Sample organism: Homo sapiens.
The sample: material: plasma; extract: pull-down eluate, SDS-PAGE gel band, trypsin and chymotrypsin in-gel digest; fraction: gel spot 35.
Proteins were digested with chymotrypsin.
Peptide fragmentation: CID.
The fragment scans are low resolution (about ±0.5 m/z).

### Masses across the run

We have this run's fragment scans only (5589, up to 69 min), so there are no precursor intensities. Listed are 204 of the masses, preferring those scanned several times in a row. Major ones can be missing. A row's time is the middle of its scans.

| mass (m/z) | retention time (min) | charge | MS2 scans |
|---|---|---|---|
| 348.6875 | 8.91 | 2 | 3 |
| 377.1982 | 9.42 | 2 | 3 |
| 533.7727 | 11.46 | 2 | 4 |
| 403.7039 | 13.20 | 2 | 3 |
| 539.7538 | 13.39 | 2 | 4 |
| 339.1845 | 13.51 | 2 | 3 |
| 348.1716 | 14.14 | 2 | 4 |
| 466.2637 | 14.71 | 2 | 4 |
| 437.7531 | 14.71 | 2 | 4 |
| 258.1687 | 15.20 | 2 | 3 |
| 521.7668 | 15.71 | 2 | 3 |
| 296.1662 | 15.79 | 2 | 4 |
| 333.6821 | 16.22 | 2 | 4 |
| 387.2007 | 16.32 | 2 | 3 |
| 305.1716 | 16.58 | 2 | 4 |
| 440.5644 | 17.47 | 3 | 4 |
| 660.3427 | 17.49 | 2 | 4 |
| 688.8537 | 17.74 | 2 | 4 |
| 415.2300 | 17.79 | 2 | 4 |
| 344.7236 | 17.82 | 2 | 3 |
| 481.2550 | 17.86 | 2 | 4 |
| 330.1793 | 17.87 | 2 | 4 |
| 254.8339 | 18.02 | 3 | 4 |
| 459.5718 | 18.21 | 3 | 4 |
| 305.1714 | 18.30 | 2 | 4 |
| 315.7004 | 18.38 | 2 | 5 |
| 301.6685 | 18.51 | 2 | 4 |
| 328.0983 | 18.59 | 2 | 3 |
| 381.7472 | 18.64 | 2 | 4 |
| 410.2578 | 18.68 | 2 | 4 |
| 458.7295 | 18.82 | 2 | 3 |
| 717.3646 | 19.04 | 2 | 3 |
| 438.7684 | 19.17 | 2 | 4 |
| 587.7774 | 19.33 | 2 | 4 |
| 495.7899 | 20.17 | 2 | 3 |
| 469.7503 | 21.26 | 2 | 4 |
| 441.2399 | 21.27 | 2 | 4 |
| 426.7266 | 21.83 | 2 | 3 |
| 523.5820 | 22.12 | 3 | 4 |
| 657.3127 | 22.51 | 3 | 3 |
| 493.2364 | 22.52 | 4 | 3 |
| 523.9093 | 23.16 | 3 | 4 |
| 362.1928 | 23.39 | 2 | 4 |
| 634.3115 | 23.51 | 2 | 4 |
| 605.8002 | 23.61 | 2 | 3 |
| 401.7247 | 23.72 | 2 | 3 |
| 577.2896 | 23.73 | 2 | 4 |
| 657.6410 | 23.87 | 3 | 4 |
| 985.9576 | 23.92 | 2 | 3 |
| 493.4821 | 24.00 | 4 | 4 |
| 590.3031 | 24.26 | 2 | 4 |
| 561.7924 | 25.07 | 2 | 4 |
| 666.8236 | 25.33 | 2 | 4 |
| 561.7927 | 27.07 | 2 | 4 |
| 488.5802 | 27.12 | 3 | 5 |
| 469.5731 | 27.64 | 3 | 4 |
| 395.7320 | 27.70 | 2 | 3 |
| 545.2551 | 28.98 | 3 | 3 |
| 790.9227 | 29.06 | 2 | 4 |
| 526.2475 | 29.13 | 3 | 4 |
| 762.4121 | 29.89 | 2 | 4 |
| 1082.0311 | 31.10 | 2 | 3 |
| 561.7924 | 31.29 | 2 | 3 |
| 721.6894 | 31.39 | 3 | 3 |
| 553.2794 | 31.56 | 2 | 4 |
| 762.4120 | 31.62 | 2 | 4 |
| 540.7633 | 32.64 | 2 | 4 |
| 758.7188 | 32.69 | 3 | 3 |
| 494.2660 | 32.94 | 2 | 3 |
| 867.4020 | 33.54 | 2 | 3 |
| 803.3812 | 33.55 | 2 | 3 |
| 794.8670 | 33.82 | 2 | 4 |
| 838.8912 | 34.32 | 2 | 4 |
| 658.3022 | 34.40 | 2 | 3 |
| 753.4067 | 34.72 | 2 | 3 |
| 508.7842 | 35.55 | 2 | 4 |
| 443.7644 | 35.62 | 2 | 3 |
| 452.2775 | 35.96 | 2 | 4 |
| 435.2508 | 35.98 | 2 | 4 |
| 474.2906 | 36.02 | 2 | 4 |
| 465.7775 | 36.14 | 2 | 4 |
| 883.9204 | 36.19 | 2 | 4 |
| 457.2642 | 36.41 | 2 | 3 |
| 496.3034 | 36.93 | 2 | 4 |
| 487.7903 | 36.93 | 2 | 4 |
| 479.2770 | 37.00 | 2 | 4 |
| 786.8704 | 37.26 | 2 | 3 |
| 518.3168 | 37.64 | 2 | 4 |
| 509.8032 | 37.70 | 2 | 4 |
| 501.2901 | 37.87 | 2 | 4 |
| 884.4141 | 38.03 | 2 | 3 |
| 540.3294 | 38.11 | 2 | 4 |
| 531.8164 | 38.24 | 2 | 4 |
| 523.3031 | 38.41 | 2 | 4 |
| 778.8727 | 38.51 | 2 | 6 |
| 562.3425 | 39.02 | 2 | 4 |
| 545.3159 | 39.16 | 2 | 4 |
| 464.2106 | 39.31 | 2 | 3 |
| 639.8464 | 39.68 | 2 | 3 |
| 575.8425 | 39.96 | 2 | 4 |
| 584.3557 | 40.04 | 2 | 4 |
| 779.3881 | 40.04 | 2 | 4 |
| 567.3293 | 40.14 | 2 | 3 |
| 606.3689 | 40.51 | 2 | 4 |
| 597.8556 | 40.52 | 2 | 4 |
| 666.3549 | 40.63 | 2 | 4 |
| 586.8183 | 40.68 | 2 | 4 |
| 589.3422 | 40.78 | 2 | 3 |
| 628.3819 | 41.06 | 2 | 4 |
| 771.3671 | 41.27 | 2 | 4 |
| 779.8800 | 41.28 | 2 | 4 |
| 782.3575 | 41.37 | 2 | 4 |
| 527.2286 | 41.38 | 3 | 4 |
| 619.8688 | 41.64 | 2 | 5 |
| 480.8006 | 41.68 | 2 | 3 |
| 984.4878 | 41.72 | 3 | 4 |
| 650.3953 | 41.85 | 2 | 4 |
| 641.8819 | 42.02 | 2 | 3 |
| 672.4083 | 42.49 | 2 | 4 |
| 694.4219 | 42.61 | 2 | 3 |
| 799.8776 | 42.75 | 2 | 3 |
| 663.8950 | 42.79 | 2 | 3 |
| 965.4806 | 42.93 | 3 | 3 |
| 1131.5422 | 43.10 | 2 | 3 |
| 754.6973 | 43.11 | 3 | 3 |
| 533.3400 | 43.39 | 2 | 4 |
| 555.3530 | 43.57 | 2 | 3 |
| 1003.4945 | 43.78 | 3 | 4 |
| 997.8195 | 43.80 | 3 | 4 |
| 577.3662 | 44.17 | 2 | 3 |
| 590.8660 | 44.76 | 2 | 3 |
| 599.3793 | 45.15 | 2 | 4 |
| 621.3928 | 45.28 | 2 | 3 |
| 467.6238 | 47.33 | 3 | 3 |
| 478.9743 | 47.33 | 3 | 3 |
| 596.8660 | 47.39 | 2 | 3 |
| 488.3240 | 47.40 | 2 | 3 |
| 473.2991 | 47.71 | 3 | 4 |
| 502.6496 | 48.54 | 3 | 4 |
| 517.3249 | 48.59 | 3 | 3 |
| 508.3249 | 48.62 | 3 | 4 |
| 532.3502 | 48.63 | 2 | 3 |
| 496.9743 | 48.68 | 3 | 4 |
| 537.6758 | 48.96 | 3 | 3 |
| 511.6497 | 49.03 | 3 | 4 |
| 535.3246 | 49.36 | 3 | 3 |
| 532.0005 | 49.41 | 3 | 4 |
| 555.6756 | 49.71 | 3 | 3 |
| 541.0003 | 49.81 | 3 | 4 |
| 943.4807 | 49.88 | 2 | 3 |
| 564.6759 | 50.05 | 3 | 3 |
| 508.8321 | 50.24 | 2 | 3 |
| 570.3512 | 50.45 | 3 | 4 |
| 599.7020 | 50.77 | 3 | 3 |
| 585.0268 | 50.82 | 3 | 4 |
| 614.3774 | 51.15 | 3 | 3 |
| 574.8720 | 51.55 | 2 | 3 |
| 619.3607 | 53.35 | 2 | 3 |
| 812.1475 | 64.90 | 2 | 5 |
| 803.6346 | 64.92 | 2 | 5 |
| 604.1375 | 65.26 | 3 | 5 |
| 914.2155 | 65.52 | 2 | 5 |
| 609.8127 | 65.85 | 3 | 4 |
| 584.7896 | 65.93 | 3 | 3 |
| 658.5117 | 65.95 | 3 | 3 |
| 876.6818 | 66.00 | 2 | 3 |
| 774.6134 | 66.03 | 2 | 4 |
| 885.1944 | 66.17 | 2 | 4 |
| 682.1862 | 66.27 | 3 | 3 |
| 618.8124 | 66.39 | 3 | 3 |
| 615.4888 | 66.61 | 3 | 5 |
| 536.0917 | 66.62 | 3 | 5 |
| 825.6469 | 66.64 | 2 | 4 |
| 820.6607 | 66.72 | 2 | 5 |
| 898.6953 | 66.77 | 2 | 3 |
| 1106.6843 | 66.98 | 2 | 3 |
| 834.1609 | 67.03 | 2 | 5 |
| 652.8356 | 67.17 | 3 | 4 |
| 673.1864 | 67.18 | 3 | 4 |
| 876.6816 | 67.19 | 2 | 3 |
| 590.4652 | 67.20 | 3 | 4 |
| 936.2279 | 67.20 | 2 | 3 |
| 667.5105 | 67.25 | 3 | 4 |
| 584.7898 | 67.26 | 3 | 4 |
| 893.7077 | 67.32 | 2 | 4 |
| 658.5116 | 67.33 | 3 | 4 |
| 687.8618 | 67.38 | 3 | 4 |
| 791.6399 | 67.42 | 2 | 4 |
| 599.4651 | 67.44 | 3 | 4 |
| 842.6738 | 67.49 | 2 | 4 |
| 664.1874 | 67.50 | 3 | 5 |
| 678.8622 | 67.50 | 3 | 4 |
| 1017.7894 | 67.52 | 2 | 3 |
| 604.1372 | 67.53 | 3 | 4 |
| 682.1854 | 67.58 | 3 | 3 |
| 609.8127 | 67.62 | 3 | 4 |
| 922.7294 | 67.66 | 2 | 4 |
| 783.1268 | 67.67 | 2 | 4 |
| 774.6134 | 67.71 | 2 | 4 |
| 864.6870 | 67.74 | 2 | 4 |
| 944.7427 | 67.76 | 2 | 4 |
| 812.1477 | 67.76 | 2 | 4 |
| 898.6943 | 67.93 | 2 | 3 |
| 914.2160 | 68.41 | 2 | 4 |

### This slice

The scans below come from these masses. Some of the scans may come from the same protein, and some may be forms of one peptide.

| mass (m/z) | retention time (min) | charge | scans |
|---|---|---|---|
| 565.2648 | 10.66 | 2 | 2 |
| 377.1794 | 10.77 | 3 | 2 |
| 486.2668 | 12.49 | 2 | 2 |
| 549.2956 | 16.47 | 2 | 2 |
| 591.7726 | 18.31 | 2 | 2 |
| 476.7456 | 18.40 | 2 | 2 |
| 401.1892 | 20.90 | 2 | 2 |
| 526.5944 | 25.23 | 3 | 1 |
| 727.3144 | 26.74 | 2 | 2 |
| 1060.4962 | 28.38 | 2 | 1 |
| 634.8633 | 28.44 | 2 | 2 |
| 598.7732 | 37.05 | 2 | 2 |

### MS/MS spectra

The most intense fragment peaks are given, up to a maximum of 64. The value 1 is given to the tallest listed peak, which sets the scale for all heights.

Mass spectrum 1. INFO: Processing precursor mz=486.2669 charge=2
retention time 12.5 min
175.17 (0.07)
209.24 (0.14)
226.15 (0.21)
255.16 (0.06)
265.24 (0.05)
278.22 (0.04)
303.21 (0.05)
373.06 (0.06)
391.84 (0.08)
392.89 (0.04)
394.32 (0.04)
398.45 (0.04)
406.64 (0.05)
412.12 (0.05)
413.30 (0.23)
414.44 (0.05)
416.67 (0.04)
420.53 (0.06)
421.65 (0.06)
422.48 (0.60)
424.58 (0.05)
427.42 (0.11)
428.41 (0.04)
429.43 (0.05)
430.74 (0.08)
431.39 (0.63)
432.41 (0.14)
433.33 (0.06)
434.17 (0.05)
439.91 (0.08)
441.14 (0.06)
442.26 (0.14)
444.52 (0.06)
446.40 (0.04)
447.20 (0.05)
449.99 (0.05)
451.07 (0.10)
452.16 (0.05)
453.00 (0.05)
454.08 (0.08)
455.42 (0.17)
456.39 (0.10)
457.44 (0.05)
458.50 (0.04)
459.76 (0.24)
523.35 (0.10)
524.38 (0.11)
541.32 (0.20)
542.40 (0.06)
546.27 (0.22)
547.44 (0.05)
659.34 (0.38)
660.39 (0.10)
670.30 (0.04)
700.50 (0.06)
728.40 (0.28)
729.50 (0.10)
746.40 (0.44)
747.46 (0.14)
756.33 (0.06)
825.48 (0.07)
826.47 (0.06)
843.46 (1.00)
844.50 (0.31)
Peak labels: {"175.17": "y1", "303.21": "y2", "431.39": "y3", "546.27": "y4", "659.34": "y5", "746.40": "y6", "843.46": "y7", "422.48": "y7++", "226.15": "b2", "541.32": "b5", "728.40": "y6-H2O", "825.48": "y7-H2O", "209.24": "b2-NH3", "523.35": "b5-H2O", "524.38": "b5-NH3", "413.30": "y3-H2O or y7-H2O++", "432.41": "y3 13C", "542.40": "b5 13C", "547.44": "y4 13C", "660.39": "y5 13C", "729.50": "y6-H2O 13C", "747.46": "y6 13C", "844.50": "y7 13C"}
Proposed sequence: KPSLDQQR
Posterior probability: 99%
From: Inter-alpha-trypsin inhibitor heavy chain H3 (ITIH3, Q06033)

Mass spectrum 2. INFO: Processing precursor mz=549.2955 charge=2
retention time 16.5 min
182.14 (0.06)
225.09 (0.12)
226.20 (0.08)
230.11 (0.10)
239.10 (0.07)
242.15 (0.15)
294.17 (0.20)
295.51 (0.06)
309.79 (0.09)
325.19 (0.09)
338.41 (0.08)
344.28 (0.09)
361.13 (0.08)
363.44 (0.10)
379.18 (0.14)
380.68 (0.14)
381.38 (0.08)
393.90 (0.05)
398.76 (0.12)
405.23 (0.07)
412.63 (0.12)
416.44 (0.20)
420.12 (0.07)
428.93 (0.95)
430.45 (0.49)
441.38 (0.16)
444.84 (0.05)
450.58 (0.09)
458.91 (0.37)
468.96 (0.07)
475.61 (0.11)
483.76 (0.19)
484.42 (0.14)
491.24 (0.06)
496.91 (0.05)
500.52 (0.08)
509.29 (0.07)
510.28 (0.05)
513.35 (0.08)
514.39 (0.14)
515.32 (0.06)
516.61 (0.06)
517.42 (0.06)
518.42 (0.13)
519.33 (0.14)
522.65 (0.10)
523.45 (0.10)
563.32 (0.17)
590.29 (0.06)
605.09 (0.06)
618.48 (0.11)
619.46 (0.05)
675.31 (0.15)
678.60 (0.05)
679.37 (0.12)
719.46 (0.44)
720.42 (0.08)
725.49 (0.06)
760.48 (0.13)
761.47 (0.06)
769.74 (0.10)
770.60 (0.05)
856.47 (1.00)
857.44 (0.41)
Peak labels: {"182.14": "y1", "239.10": "y2", "563.32": "y5", "719.46": "y6", "856.47": "y7", "428.93": "y7++", "242.15": "b2", "379.18": "b3", "760.48": "b6", "430.45": "b7++", "458.91": "b8++", "225.09": "b2-NH3", "361.13": "b3-H2O", "720.42": "y6 13C", "761.47": "b6 13C", "857.44": "y7 13C"}
Proposed sequence: LQHRPQVGY
Posterior probability: 99%
From: Cartilage oligomeric matrix protein (COMP, P49747) (or a close relative)

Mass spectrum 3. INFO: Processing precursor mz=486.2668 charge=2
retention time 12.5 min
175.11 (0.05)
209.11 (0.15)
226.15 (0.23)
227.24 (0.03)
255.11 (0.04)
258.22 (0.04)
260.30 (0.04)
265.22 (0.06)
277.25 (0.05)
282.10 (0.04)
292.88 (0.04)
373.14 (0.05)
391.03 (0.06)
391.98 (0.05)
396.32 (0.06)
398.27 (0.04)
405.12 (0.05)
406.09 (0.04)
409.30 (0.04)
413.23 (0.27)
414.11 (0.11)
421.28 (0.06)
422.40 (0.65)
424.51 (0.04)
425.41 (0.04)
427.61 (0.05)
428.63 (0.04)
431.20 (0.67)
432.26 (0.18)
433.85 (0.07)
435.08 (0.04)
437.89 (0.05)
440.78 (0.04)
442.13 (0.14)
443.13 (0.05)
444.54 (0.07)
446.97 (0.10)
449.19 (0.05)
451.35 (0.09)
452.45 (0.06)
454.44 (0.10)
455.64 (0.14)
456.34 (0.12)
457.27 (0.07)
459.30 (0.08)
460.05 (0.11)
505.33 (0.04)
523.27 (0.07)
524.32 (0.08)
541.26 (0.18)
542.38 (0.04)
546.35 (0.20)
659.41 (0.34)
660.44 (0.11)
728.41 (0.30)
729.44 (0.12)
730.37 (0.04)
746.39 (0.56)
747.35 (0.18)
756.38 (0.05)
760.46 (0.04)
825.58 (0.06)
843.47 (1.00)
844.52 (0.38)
The same precursor as scan 1 and at about the same time. Recurring here: scan 1's b5, y1, y3, y4, y5, y6, y7 and y7++.
Peak labels: {"175.11": "y1", "431.20": "y3", "546.35": "y4", "659.41": "y5", "746.39": "y6", "843.47": "y7", "422.40": "y7++", "226.15": "b2", "541.26": "b5", "413.23": "y3-H2O", "209.11": "b2-NH3", "409.30": "b4-NH3", "523.27": "b5-H2O", "524.32": "b5-NH3", "398.27": "a4", "432.26": "y3 13C", "542.38": "b5 13C", "660.44": "y5 13C", "747.35": "y6 13C", "844.52": "y7 13C"}
Proposed sequence: KPSLDQQR
Posterior probability: 99%
From: Inter-alpha-trypsin inhibitor heavy chain H3 (ITIH3, Q06033)

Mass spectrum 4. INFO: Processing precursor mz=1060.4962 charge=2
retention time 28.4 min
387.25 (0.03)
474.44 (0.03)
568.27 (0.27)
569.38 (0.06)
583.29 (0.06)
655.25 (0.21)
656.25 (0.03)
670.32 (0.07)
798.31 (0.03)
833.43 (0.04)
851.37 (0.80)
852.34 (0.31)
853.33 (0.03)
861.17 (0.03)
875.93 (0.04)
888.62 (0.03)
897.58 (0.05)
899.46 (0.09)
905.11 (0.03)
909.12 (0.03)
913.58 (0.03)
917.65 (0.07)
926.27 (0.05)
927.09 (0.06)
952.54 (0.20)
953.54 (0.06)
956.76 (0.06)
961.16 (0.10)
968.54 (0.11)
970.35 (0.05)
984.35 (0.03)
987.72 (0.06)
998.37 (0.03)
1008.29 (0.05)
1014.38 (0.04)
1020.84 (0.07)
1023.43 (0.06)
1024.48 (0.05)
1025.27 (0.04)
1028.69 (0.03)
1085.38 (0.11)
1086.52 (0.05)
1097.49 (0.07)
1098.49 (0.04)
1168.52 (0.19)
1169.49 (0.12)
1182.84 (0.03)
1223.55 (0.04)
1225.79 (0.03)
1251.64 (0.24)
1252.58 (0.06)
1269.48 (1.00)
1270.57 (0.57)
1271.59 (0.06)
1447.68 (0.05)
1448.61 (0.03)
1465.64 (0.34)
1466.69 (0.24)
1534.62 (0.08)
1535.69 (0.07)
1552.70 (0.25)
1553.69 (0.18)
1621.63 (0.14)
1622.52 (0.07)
Peak labels: {"655.25": "y6", "851.37": "y8", "952.54": "y9", "1023.43": "y10", "1223.55": "y12", "1621.63": "y16", "1097.49": "b11", "1168.52": "b12", "1269.48": "b13", "1465.64": "b15", "1552.70": "b16", "833.43": "y8-H2O", "1251.64": "b13-H2O", "1447.68": "b15-H2O", "1534.62": "b16-H2O", "961.16": "b20-H2O++", "568.27": "y5 or a6", "968.54": "b10 or y19++", "656.25": "y6 13C", "852.34": "y8 13C", "953.54": "y9 13C", "1024.48": "y10 13C", "1098.49": "b11 13C", "1169.49": "b12 13C", "1270.57": "b13 13C", "1466.69": "b15 13C", "1553.69": "b16 13C", "1622.52": "y16 13C"}
Proposed sequence: AIADKPGEDAEATPVSPAMSY
Posterior probability: 99%
From: Inter-alpha-trypsin inhibitor heavy chain H3 (ITIH3, Q06033)

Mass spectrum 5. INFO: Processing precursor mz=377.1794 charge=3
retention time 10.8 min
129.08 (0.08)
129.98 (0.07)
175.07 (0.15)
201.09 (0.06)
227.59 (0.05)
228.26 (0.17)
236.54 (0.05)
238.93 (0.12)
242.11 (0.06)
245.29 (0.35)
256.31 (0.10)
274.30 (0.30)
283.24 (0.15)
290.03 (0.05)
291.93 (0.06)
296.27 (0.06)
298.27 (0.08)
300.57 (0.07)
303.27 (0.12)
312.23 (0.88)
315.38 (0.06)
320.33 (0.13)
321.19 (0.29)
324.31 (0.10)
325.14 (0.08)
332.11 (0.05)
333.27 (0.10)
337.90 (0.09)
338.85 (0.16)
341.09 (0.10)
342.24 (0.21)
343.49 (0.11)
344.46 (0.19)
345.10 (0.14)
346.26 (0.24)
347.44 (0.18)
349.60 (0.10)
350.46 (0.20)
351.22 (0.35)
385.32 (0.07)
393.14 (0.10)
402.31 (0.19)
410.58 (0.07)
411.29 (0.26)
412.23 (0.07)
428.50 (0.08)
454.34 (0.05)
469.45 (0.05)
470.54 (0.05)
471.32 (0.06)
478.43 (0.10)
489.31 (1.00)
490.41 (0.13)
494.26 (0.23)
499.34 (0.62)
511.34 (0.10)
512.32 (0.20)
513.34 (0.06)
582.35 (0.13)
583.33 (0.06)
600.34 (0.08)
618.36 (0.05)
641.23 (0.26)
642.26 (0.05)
Peak labels: {"175.07": "y1", "274.30": "y2", "402.31": "y3", "489.31": "y4", "245.29": "y4++", "618.36": "y5", "296.27": "b3", "411.29": "b4", "512.32": "b5", "641.23": "b6", "321.19": "b6++", "478.43": "b9++", "385.32": "y3-NH3", "471.32": "y4-H2O", "351.22": "y6-H2O++", "393.14": "b4-H2O", "312.23": "b6-H2O++", "412.23": "b4 13C", "490.41": "y4 13C", "513.34": "b5 13C", "642.26": "b6 13C"}
Proposed sequence: HTGDTESQVR
Posterior probability: 99%
From: Cartilage oligomeric matrix protein (COMP, P49747)

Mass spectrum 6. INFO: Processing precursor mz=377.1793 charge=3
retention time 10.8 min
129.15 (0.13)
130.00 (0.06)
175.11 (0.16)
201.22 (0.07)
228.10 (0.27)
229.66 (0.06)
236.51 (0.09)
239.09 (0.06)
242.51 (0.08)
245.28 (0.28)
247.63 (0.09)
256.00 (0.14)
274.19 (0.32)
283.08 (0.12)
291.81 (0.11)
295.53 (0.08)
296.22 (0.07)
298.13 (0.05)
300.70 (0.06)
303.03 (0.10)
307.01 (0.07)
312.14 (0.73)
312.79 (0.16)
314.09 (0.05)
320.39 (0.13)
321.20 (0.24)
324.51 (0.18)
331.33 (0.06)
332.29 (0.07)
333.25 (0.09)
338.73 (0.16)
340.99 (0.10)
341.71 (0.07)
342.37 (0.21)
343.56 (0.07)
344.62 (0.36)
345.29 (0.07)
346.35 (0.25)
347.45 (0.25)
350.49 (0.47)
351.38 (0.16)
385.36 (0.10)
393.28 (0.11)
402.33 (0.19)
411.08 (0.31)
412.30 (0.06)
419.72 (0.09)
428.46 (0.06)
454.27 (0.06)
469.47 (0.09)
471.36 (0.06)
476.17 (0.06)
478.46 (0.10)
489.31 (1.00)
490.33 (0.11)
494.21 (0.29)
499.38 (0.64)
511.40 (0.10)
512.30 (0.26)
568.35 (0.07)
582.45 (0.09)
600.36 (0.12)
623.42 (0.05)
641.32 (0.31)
Same precursor as scan 5 and at about the same time. Shared peaks include scan 5's b6, b6++, b9++, y1, y2, y3, y4 and y4++.
Peak labels: {"175.11": "y1", "274.19": "y2", "402.33": "y3", "489.31": "y4", "245.28": "y4++", "239.09": "b2", "296.22": "b3", "411.08": "b4", "512.30": "b5", "641.32": "b6", "321.20": "b6++", "478.46": "b9++", "471.36": "y4-H2O", "494.21": "b5-H2O", "247.63": "b5-H2O++", "312.14": "b6-H2O++", "419.72": "b8-H2O++", "490.33": "y4 13C"}
Proposed sequence: HTGDTESQVR
Posterior probability: 99%
From: Cartilage oligomeric matrix protein (COMP, P49747)

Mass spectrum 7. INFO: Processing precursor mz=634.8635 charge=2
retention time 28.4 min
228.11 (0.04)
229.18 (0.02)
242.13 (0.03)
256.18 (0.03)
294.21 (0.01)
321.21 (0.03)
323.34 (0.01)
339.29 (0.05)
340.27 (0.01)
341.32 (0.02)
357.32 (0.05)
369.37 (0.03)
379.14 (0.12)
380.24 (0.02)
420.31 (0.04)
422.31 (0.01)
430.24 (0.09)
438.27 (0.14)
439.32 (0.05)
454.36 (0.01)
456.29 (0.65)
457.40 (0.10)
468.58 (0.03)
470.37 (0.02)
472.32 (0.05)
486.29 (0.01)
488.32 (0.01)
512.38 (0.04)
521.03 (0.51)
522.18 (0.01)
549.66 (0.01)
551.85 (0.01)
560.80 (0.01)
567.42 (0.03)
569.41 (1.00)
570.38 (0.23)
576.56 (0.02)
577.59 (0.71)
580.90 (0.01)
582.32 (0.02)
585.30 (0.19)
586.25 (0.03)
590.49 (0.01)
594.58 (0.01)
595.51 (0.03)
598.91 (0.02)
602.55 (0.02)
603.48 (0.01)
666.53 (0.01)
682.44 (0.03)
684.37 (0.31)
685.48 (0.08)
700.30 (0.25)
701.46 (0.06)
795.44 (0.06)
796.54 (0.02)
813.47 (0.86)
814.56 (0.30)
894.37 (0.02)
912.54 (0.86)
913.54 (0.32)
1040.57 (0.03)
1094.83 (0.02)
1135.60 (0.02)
Peak labels: {"357.32": "y3", "472.32": "y4", "585.30": "y5", "700.30": "y6", "813.47": "y7", "228.11": "b2", "341.32": "b3", "456.29": "b4", "569.41": "b5", "684.37": "b6", "912.54": "b8", "1040.57": "b9", "339.29": "y3-H2O", "567.42": "y5-H2O", "682.44": "y6-H2O", "795.44": "y7-H2O", "438.27": "b4-H2O", "894.37": "b8-H2O", "521.03": "b9++ or y9++", "457.40": "b4 13C", "570.38": "b5 13C", "586.25": "y5 13C", "685.48": "b6 13C", "701.46": "y6 13C", "814.56": "y7 13C", "913.54": "b8 13C"}
Proposed sequence: RALDIDLDKPL
Posterior probability: 99%
From: AP-3 complex subunit delta-1 (AP3D1, O14617)

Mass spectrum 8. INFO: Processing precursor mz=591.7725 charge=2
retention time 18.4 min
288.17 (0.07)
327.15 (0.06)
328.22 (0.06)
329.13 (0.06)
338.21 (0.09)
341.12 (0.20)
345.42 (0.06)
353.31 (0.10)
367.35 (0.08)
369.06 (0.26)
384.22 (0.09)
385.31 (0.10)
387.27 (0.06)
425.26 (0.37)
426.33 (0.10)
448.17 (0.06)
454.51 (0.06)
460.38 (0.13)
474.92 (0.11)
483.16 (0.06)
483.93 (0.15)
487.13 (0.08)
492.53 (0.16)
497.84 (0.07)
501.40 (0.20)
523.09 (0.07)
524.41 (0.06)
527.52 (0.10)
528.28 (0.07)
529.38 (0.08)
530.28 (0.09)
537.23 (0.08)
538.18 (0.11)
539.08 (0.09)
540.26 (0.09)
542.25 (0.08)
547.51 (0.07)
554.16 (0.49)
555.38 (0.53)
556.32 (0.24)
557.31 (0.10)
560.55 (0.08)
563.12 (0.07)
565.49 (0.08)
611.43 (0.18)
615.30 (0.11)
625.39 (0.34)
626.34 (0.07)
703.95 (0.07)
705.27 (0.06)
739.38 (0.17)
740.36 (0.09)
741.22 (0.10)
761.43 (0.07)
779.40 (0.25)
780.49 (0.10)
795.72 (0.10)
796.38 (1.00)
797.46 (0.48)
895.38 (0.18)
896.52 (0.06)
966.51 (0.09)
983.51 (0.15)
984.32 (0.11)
Peak labels: {"338.21": "y2", "425.26": "y3", "554.16": "y4", "625.39": "y5", "739.38": "y6", "796.38": "y7", "895.38": "y8", "966.51": "y9", "483.93": "y9++", "527.52": "y10++", "288.17": "b3", "387.27": "b4", "501.40": "b10++", "537.23": "y4-NH3", "779.40": "y7-NH3", "983.51": "b10-H2O", "530.28": "a6", "426.33": "y3 13C", "626.34": "y5 13C", "780.49": "y7-NH3 13C", "797.46": "y7 13C", "896.52": "y8 13C", "984.32": "b10-H2O 13C"}
Proposed sequence: ESAVGNAESRY
Posterior probability: 99%
From: Streptavidin (P22629, Streptomyces avidinii), a common contaminant

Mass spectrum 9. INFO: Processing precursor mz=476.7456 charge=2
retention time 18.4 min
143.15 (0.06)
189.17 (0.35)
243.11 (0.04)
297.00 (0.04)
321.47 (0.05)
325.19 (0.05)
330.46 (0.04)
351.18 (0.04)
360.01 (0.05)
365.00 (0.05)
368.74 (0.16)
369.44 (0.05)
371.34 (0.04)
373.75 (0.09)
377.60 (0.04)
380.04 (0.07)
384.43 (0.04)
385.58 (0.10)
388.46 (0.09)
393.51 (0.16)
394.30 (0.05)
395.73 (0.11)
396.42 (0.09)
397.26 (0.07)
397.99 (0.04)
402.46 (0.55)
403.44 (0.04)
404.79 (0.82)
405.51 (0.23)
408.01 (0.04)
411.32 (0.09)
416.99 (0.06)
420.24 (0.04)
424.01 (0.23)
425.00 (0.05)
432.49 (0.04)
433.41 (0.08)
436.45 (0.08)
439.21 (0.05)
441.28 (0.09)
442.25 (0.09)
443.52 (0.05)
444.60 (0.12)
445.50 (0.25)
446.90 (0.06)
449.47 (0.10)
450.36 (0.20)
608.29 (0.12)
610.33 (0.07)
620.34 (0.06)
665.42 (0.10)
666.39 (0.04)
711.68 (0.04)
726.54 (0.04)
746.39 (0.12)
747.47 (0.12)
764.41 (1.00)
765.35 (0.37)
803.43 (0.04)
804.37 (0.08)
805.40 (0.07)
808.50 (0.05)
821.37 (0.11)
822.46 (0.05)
Peak labels: {"189.17": "y2", "610.33": "y6", "808.50": "y8", "404.79": "y8++", "608.29": "b6", "665.42": "b7", "764.41": "b8", "821.37": "b9", "411.32": "b9++", "395.73": "y8-H2O++", "325.19": "b4-H2O", "746.39": "b8-H2O", "747.47": "b8-NH3", "803.43": "b9-H2O", "804.37": "b9-NH3", "666.39": "b7 13C", "765.35": "b8 13C", "822.46": "b9 13C"}
Proposed sequence: SGPTHQGVGL
Posterior probability: 99%
From: Cartilage oligomeric matrix protein (COMP, P49747)

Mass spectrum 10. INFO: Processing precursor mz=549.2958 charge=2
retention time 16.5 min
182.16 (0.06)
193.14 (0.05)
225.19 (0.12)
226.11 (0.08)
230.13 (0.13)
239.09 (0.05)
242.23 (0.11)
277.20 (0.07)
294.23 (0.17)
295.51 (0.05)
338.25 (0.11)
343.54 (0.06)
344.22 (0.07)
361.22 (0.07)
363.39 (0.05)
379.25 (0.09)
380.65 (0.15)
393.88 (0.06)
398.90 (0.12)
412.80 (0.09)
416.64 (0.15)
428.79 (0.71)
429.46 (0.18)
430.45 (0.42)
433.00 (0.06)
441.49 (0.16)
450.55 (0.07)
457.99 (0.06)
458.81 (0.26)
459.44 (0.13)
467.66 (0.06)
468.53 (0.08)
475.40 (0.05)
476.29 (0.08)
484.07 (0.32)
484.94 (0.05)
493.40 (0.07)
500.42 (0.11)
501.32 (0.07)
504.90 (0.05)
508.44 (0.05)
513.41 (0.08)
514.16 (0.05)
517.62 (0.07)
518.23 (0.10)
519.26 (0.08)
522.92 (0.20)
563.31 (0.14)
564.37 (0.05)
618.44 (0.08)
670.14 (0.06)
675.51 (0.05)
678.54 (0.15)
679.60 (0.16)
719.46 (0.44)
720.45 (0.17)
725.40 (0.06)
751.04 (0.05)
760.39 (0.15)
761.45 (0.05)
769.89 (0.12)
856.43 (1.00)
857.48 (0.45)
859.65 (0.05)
The same precursor as scan 2 and at about the same time. The peaks in common include that scan's b7++, b8++, y1, y2, y5, y6, y7 and y7++.
Peak labels: {"182.16": "y1", "239.09": "y2", "338.25": "y3", "563.31": "y5", "719.46": "y6", "856.43": "y7", "428.79": "y7++", "242.23": "b2", "379.25": "b3", "760.39": "b6", "859.65": "b7", "430.45": "b7++", "458.81": "b8++", "225.19": "b2-NH3", "361.22": "b3-H2O", "518.23": "b4-NH3", "564.37": "y5 13C", "720.45": "y6 13C", "761.45": "b6 13C", "857.48": "y7 13C"}
Proposed sequence: LQHRPQVGY
Posterior probability: 99%
From: Cartilage oligomeric matrix protein (COMP, P49747) (or a close relative)

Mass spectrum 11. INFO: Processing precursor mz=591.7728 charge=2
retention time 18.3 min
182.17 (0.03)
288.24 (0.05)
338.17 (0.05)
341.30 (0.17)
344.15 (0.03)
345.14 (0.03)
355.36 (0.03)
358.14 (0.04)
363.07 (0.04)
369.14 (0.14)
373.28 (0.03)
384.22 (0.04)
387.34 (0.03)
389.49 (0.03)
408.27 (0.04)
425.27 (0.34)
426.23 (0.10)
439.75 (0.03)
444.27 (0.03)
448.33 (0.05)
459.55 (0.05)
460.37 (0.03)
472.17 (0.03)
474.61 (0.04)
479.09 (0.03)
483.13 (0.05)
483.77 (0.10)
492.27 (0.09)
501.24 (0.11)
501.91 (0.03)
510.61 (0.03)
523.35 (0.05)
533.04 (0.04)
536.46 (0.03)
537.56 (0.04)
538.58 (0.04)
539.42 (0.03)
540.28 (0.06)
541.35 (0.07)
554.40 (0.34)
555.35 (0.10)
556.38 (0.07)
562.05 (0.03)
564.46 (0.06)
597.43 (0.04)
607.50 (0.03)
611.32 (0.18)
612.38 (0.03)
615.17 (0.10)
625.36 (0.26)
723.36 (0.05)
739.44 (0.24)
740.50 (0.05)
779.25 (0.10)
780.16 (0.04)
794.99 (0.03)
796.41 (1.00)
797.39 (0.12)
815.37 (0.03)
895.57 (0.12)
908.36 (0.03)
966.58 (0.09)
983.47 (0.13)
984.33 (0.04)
The same precursor as scan 8 and at about the same time. The peaks in common include that scan's y3, y4, y5, y6, y7, y8, y9 and y9++.
Peak labels: {"182.17": "y1", "425.27": "y3", "554.40": "y4", "625.36": "y5", "739.44": "y6", "796.41": "y7", "895.57": "y8", "448.33": "y8++", "966.58": "y9", "483.77": "y9++", "288.24": "b3", "387.34": "b4", "444.27": "b5", "501.24": "b10++", "408.27": "y3-NH3", "369.14": "b4-H2O", "540.28": "b6-H2O", "541.35": "b6-NH3", "611.32": "b7-H2O", "983.47": "b10-H2O", "426.23": "y3 13C", "555.35": "y4 13C", "797.39": "y7 13C", "984.33": "b10-H2O 13C"}
Proposed sequence: ESAVGNAESRY
Posterior probability: 99%
From: Streptavidin (P22629, Streptomyces avidinii), a common contaminant

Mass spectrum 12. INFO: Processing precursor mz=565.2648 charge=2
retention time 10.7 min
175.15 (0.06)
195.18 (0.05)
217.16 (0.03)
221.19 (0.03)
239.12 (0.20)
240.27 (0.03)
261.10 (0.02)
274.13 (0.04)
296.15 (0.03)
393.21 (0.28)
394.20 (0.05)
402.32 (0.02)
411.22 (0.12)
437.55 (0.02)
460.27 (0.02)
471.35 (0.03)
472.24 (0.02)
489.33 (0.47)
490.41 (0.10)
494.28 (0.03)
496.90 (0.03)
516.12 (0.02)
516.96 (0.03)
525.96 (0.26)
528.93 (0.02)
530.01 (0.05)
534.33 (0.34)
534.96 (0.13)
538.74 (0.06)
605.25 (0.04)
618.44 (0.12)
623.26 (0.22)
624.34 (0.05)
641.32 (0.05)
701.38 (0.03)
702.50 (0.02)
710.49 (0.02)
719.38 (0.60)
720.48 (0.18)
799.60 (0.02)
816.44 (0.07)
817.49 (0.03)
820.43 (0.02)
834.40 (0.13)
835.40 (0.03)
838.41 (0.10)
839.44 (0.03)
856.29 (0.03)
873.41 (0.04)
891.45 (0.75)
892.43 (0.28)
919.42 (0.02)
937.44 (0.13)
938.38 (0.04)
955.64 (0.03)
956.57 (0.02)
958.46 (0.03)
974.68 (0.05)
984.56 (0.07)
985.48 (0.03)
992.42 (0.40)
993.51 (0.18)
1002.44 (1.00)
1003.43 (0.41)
The same neutral mass as scan 6, in a different charge state and at about the same time. Recurring here: that scan's b2, b3, b4, b6, y1, y2, y3 and y4.
Peak labels: {"175.15": "y1", "274.13": "y2", "402.32": "y3", "489.33": "y4", "618.44": "y5", "719.38": "y6", "834.40": "y7", "891.45": "y8", "992.42": "y9", "496.90": "y9++", "239.12": "b2", "296.15": "b3", "411.22": "b4", "641.32": "b6", "856.29": "b8", "471.35": "y4-H2O", "701.38": "y6-H2O", "816.44": "y7-H2O", "873.41": "y8-H2O", "221.19": "b2-H2O", "393.21": "b4-H2O", "494.28": "b5-H2O", "623.26": "b6-H2O", "838.41": "b8-H2O", "937.44": "b9-H2O", "490.41": "y4 13C", "624.34": "b6-H2O 13C", "720.48": "y6 13C", "835.40": "y7 13C", "892.43": "y8 13C", "993.51": "y9 13C"}
Proposed sequence: HTGDTESQVR
Posterior probability: 99%
From: Cartilage oligomeric matrix protein (COMP, P49747)

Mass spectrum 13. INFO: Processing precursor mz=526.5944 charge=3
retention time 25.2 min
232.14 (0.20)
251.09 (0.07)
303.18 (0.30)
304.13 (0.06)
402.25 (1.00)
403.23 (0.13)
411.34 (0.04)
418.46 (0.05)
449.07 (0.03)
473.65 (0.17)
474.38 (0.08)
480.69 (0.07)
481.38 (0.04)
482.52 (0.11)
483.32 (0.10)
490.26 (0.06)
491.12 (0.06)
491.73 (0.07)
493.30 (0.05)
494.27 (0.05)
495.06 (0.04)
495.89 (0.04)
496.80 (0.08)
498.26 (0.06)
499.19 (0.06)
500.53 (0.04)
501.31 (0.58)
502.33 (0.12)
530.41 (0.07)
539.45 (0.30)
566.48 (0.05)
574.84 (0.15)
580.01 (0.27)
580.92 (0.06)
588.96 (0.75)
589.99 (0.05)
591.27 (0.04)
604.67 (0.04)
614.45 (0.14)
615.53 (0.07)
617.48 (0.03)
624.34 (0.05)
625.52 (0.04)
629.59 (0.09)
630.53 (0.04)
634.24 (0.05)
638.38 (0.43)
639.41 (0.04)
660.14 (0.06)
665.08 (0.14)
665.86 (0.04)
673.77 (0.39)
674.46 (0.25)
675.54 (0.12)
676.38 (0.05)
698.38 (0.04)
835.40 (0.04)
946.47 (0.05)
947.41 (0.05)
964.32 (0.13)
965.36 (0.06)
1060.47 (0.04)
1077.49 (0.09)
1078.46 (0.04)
Peak labels: {"232.14": "y2", "303.18": "y3", "402.25": "y4", "501.31": "y5", "614.45": "y6", "835.40": "b7", "964.32": "b8", "482.52": "b8++", "1077.49": "b9", "539.45": "b9++", "588.96": "b10++", "638.38": "b11++", "673.77": "b12++", "473.65": "b8-H2O++", "1060.47": "b9-NH3", "580.01": "b10-H2O++", "629.59": "b11-H2O++", "665.08": "b12-H2O++", "403.23": "y4 13C", "502.33": "y5 13C", "615.53": "y6 13C", "965.36": "b8 13C", "1078.46": "b9 13C"}
Proposed sequence: QHFYDGSEIVVAGR
Posterior probability: 90%
From: Inter-alpha-trypsin inhibitor heavy chain H3 (ITIH3, Q06033)

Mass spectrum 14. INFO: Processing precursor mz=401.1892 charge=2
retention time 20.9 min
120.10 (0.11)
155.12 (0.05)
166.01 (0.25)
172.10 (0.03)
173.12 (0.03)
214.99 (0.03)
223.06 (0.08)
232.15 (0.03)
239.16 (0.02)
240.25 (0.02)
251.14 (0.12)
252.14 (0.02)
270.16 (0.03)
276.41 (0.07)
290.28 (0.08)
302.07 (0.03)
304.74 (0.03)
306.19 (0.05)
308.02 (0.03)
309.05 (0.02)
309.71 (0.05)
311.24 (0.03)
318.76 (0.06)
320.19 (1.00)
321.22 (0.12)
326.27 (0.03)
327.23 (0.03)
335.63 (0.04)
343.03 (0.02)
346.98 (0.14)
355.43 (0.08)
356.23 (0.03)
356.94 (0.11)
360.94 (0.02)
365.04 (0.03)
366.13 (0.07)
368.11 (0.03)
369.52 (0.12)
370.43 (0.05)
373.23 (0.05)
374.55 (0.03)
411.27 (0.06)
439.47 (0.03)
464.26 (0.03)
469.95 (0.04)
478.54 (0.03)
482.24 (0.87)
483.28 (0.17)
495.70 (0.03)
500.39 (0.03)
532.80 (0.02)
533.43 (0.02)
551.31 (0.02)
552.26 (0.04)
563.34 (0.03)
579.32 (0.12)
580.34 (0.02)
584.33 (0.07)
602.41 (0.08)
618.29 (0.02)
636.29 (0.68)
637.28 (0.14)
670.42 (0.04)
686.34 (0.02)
Peak labels: {"166.01": "y1", "223.06": "y2", "320.19": "y3", "251.14": "b2", "411.27": "b3", "482.24": "b4", "579.32": "b5", "636.29": "b6", "464.26": "b4-H2O", "618.29": "b6-H2O", "120.10": "Imm-F", "483.28": "b4 13C", "580.34": "b5 13C", "637.28": "b6 13C"}
Proposed sequence: LHC[Carbamidomethyl]APGF
Posterior probability: 99%
From: Cartilage oligomeric matrix protein (COMP, P49747)

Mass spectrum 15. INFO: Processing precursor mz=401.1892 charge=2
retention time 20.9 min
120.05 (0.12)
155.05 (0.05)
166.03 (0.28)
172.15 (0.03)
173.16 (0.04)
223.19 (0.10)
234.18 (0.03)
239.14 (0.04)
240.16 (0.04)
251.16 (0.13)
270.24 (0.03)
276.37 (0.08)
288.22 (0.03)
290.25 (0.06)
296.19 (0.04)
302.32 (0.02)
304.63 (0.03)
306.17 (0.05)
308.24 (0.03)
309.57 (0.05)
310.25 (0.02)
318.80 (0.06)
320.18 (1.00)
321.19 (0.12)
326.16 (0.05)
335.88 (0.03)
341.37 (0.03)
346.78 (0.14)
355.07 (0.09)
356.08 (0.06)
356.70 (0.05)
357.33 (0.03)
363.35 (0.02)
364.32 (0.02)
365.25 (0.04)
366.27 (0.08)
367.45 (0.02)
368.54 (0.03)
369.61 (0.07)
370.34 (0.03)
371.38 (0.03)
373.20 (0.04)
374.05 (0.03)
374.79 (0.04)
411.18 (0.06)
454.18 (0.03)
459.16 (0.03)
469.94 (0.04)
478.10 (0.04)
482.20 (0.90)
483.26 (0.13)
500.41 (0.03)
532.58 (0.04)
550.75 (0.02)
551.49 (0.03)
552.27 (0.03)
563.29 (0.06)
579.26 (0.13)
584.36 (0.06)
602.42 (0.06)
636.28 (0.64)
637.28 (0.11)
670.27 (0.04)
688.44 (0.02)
Same precursor as scan 14 and at about the same time. Recurring here: that scan's b2, b3, b4, b5, b6, y1 and y3.
Peak labels: {"166.03": "y1", "320.18": "y3", "251.16": "b2", "411.18": "b3", "482.20": "b4", "579.26": "b5", "636.28": "b6", "223.19": "a2 or y2", "120.05": "Imm-F", "483.26": "b4 13C", "637.28": "b6 13C"}
Proposed sequence: LHC[Carbamidomethyl]APGF
Posterior probability: 99%
From: Cartilage oligomeric matrix protein (COMP, P49747)

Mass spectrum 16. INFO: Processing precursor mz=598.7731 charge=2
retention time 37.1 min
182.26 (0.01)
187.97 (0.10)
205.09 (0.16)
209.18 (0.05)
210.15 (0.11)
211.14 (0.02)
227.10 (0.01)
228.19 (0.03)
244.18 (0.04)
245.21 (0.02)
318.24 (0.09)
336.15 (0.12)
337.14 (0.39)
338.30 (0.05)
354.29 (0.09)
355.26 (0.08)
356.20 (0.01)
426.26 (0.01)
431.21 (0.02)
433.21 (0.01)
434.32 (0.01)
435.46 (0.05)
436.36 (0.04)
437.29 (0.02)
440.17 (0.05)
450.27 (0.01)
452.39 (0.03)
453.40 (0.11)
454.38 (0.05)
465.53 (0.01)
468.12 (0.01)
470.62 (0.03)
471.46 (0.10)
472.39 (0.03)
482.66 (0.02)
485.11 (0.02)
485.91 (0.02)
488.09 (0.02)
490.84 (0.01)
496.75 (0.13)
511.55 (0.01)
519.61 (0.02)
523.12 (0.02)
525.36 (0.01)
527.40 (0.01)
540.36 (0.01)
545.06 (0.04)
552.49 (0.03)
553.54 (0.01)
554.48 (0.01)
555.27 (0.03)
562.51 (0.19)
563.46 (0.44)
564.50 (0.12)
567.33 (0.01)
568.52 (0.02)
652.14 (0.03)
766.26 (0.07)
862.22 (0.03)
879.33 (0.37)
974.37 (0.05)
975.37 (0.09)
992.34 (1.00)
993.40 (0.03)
Peak labels: {"205.09": "y1", "318.24": "y2", "431.21": "y3", "523.12": "b4", "652.14": "b5", "766.26": "b6", "879.33": "b7", "992.34": "b8", "862.22": "b7-NH3", "974.37": "b8-H2O", "975.37": "b8-NH3", "993.40": "b8 13C"}
Proposed sequence: C[Carbamidomethyl]FSQENIIW
Posterior probability: 99%
From: Cartilage oligomeric matrix protein (COMP, P49747) (or a close relative)

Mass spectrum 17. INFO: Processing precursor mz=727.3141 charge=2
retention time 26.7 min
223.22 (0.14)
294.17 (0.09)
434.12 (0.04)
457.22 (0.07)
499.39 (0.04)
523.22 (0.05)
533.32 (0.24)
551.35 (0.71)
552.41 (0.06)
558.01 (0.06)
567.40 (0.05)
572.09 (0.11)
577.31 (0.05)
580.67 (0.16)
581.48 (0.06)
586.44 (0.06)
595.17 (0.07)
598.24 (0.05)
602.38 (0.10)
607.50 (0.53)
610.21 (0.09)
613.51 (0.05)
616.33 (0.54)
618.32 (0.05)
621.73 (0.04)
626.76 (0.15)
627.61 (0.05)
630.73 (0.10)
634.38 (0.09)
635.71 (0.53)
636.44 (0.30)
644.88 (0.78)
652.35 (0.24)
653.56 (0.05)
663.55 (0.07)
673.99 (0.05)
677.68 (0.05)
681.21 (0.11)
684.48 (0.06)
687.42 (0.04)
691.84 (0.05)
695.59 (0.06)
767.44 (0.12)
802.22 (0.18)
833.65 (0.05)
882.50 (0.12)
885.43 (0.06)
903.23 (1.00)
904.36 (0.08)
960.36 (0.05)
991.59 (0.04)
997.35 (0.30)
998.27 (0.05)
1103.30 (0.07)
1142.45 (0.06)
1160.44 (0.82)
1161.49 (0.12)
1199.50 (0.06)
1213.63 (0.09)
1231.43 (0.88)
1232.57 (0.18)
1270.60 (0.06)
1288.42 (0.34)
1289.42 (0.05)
Peak labels: {"223.22": "y2", "294.17": "y3", "457.22": "y4", "572.09": "y5", "802.22": "y7", "903.23": "y8", "1103.30": "y10", "551.35": "b5", "652.35": "b6", "767.44": "b7", "882.50": "b8", "997.35": "b9", "1160.44": "b10", "580.67": "b10++", "1231.43": "b11", "616.33": "b11++", "1288.42": "b12", "644.88": "b12++", "1199.50": "y11-H2O", "434.12": "b4-H2O", "533.32": "b5-H2O", "634.38": "b6-H2O", "1142.45": "b10-H2O", "1213.63": "b11-H2O", "1270.60": "b12-H2O", "523.22": "a5", "552.41": "b5 13C", "904.36": "y8 13C", "998.27": "b9 13C", "1161.49": "b10 13C", "1232.57": "b11 13C", "1289.42": "b12 13C"}
Proposed sequence: HVNTVTDDDYAGF
Posterior probability: 99%
From: Cartilage oligomeric matrix protein (COMP, P49747) (or a close relative)

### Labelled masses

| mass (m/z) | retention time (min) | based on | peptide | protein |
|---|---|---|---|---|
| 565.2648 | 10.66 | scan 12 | HTGDTESQVR | COMP |
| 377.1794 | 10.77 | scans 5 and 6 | HTGDTESQVR | COMP |
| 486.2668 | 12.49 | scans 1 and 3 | KPSLDQQR | ITIH3 |
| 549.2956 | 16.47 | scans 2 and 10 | LQHRPQVGY | COMP (or a close relative) |
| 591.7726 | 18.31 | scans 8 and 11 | ESAVGNAESRY | Streptavidin (P22629) of Streptomyces avidinii, a contaminant |
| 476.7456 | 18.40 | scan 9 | SGPTHQGVGL | COMP |
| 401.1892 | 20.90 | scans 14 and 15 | LHC[Carbamidomethyl]APGF | COMP |
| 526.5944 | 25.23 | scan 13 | QHFYDGSEIVVAGR | ITIH3 |
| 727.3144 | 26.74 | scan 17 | HVNTVTDDDYAGF | COMP (or a close relative) |
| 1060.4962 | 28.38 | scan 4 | AIADKPGEDAEATPVSPAMSY | ITIH3 |
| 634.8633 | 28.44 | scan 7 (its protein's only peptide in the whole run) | RALDIDLDKPL | AP3D1 (rests on one peptide) |
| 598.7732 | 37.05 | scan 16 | C[Carbamidomethyl]FSQENIIW | COMP (or a close relative) |

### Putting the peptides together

- Scans 1, 3, 4 and 13: 3 peptides of Inter-alpha-trypsin inhibitor heavy chain H3 (ITIH3, Q06033). These scans cover residues 227-234, 493-506 and 614-634 of its 890 residues.
- Scans 2, 5, 6, 9, 10, 12, 14, 15, 16 and 17: 6 peptides of Cartilage oligomeric matrix protein (COMP, P49747). These scans cover residues 89-95, 159-168, 587-599, 656-665, 686-694 and 726-734 of its 757 residues. 3 of the peptides could also come from a close relative.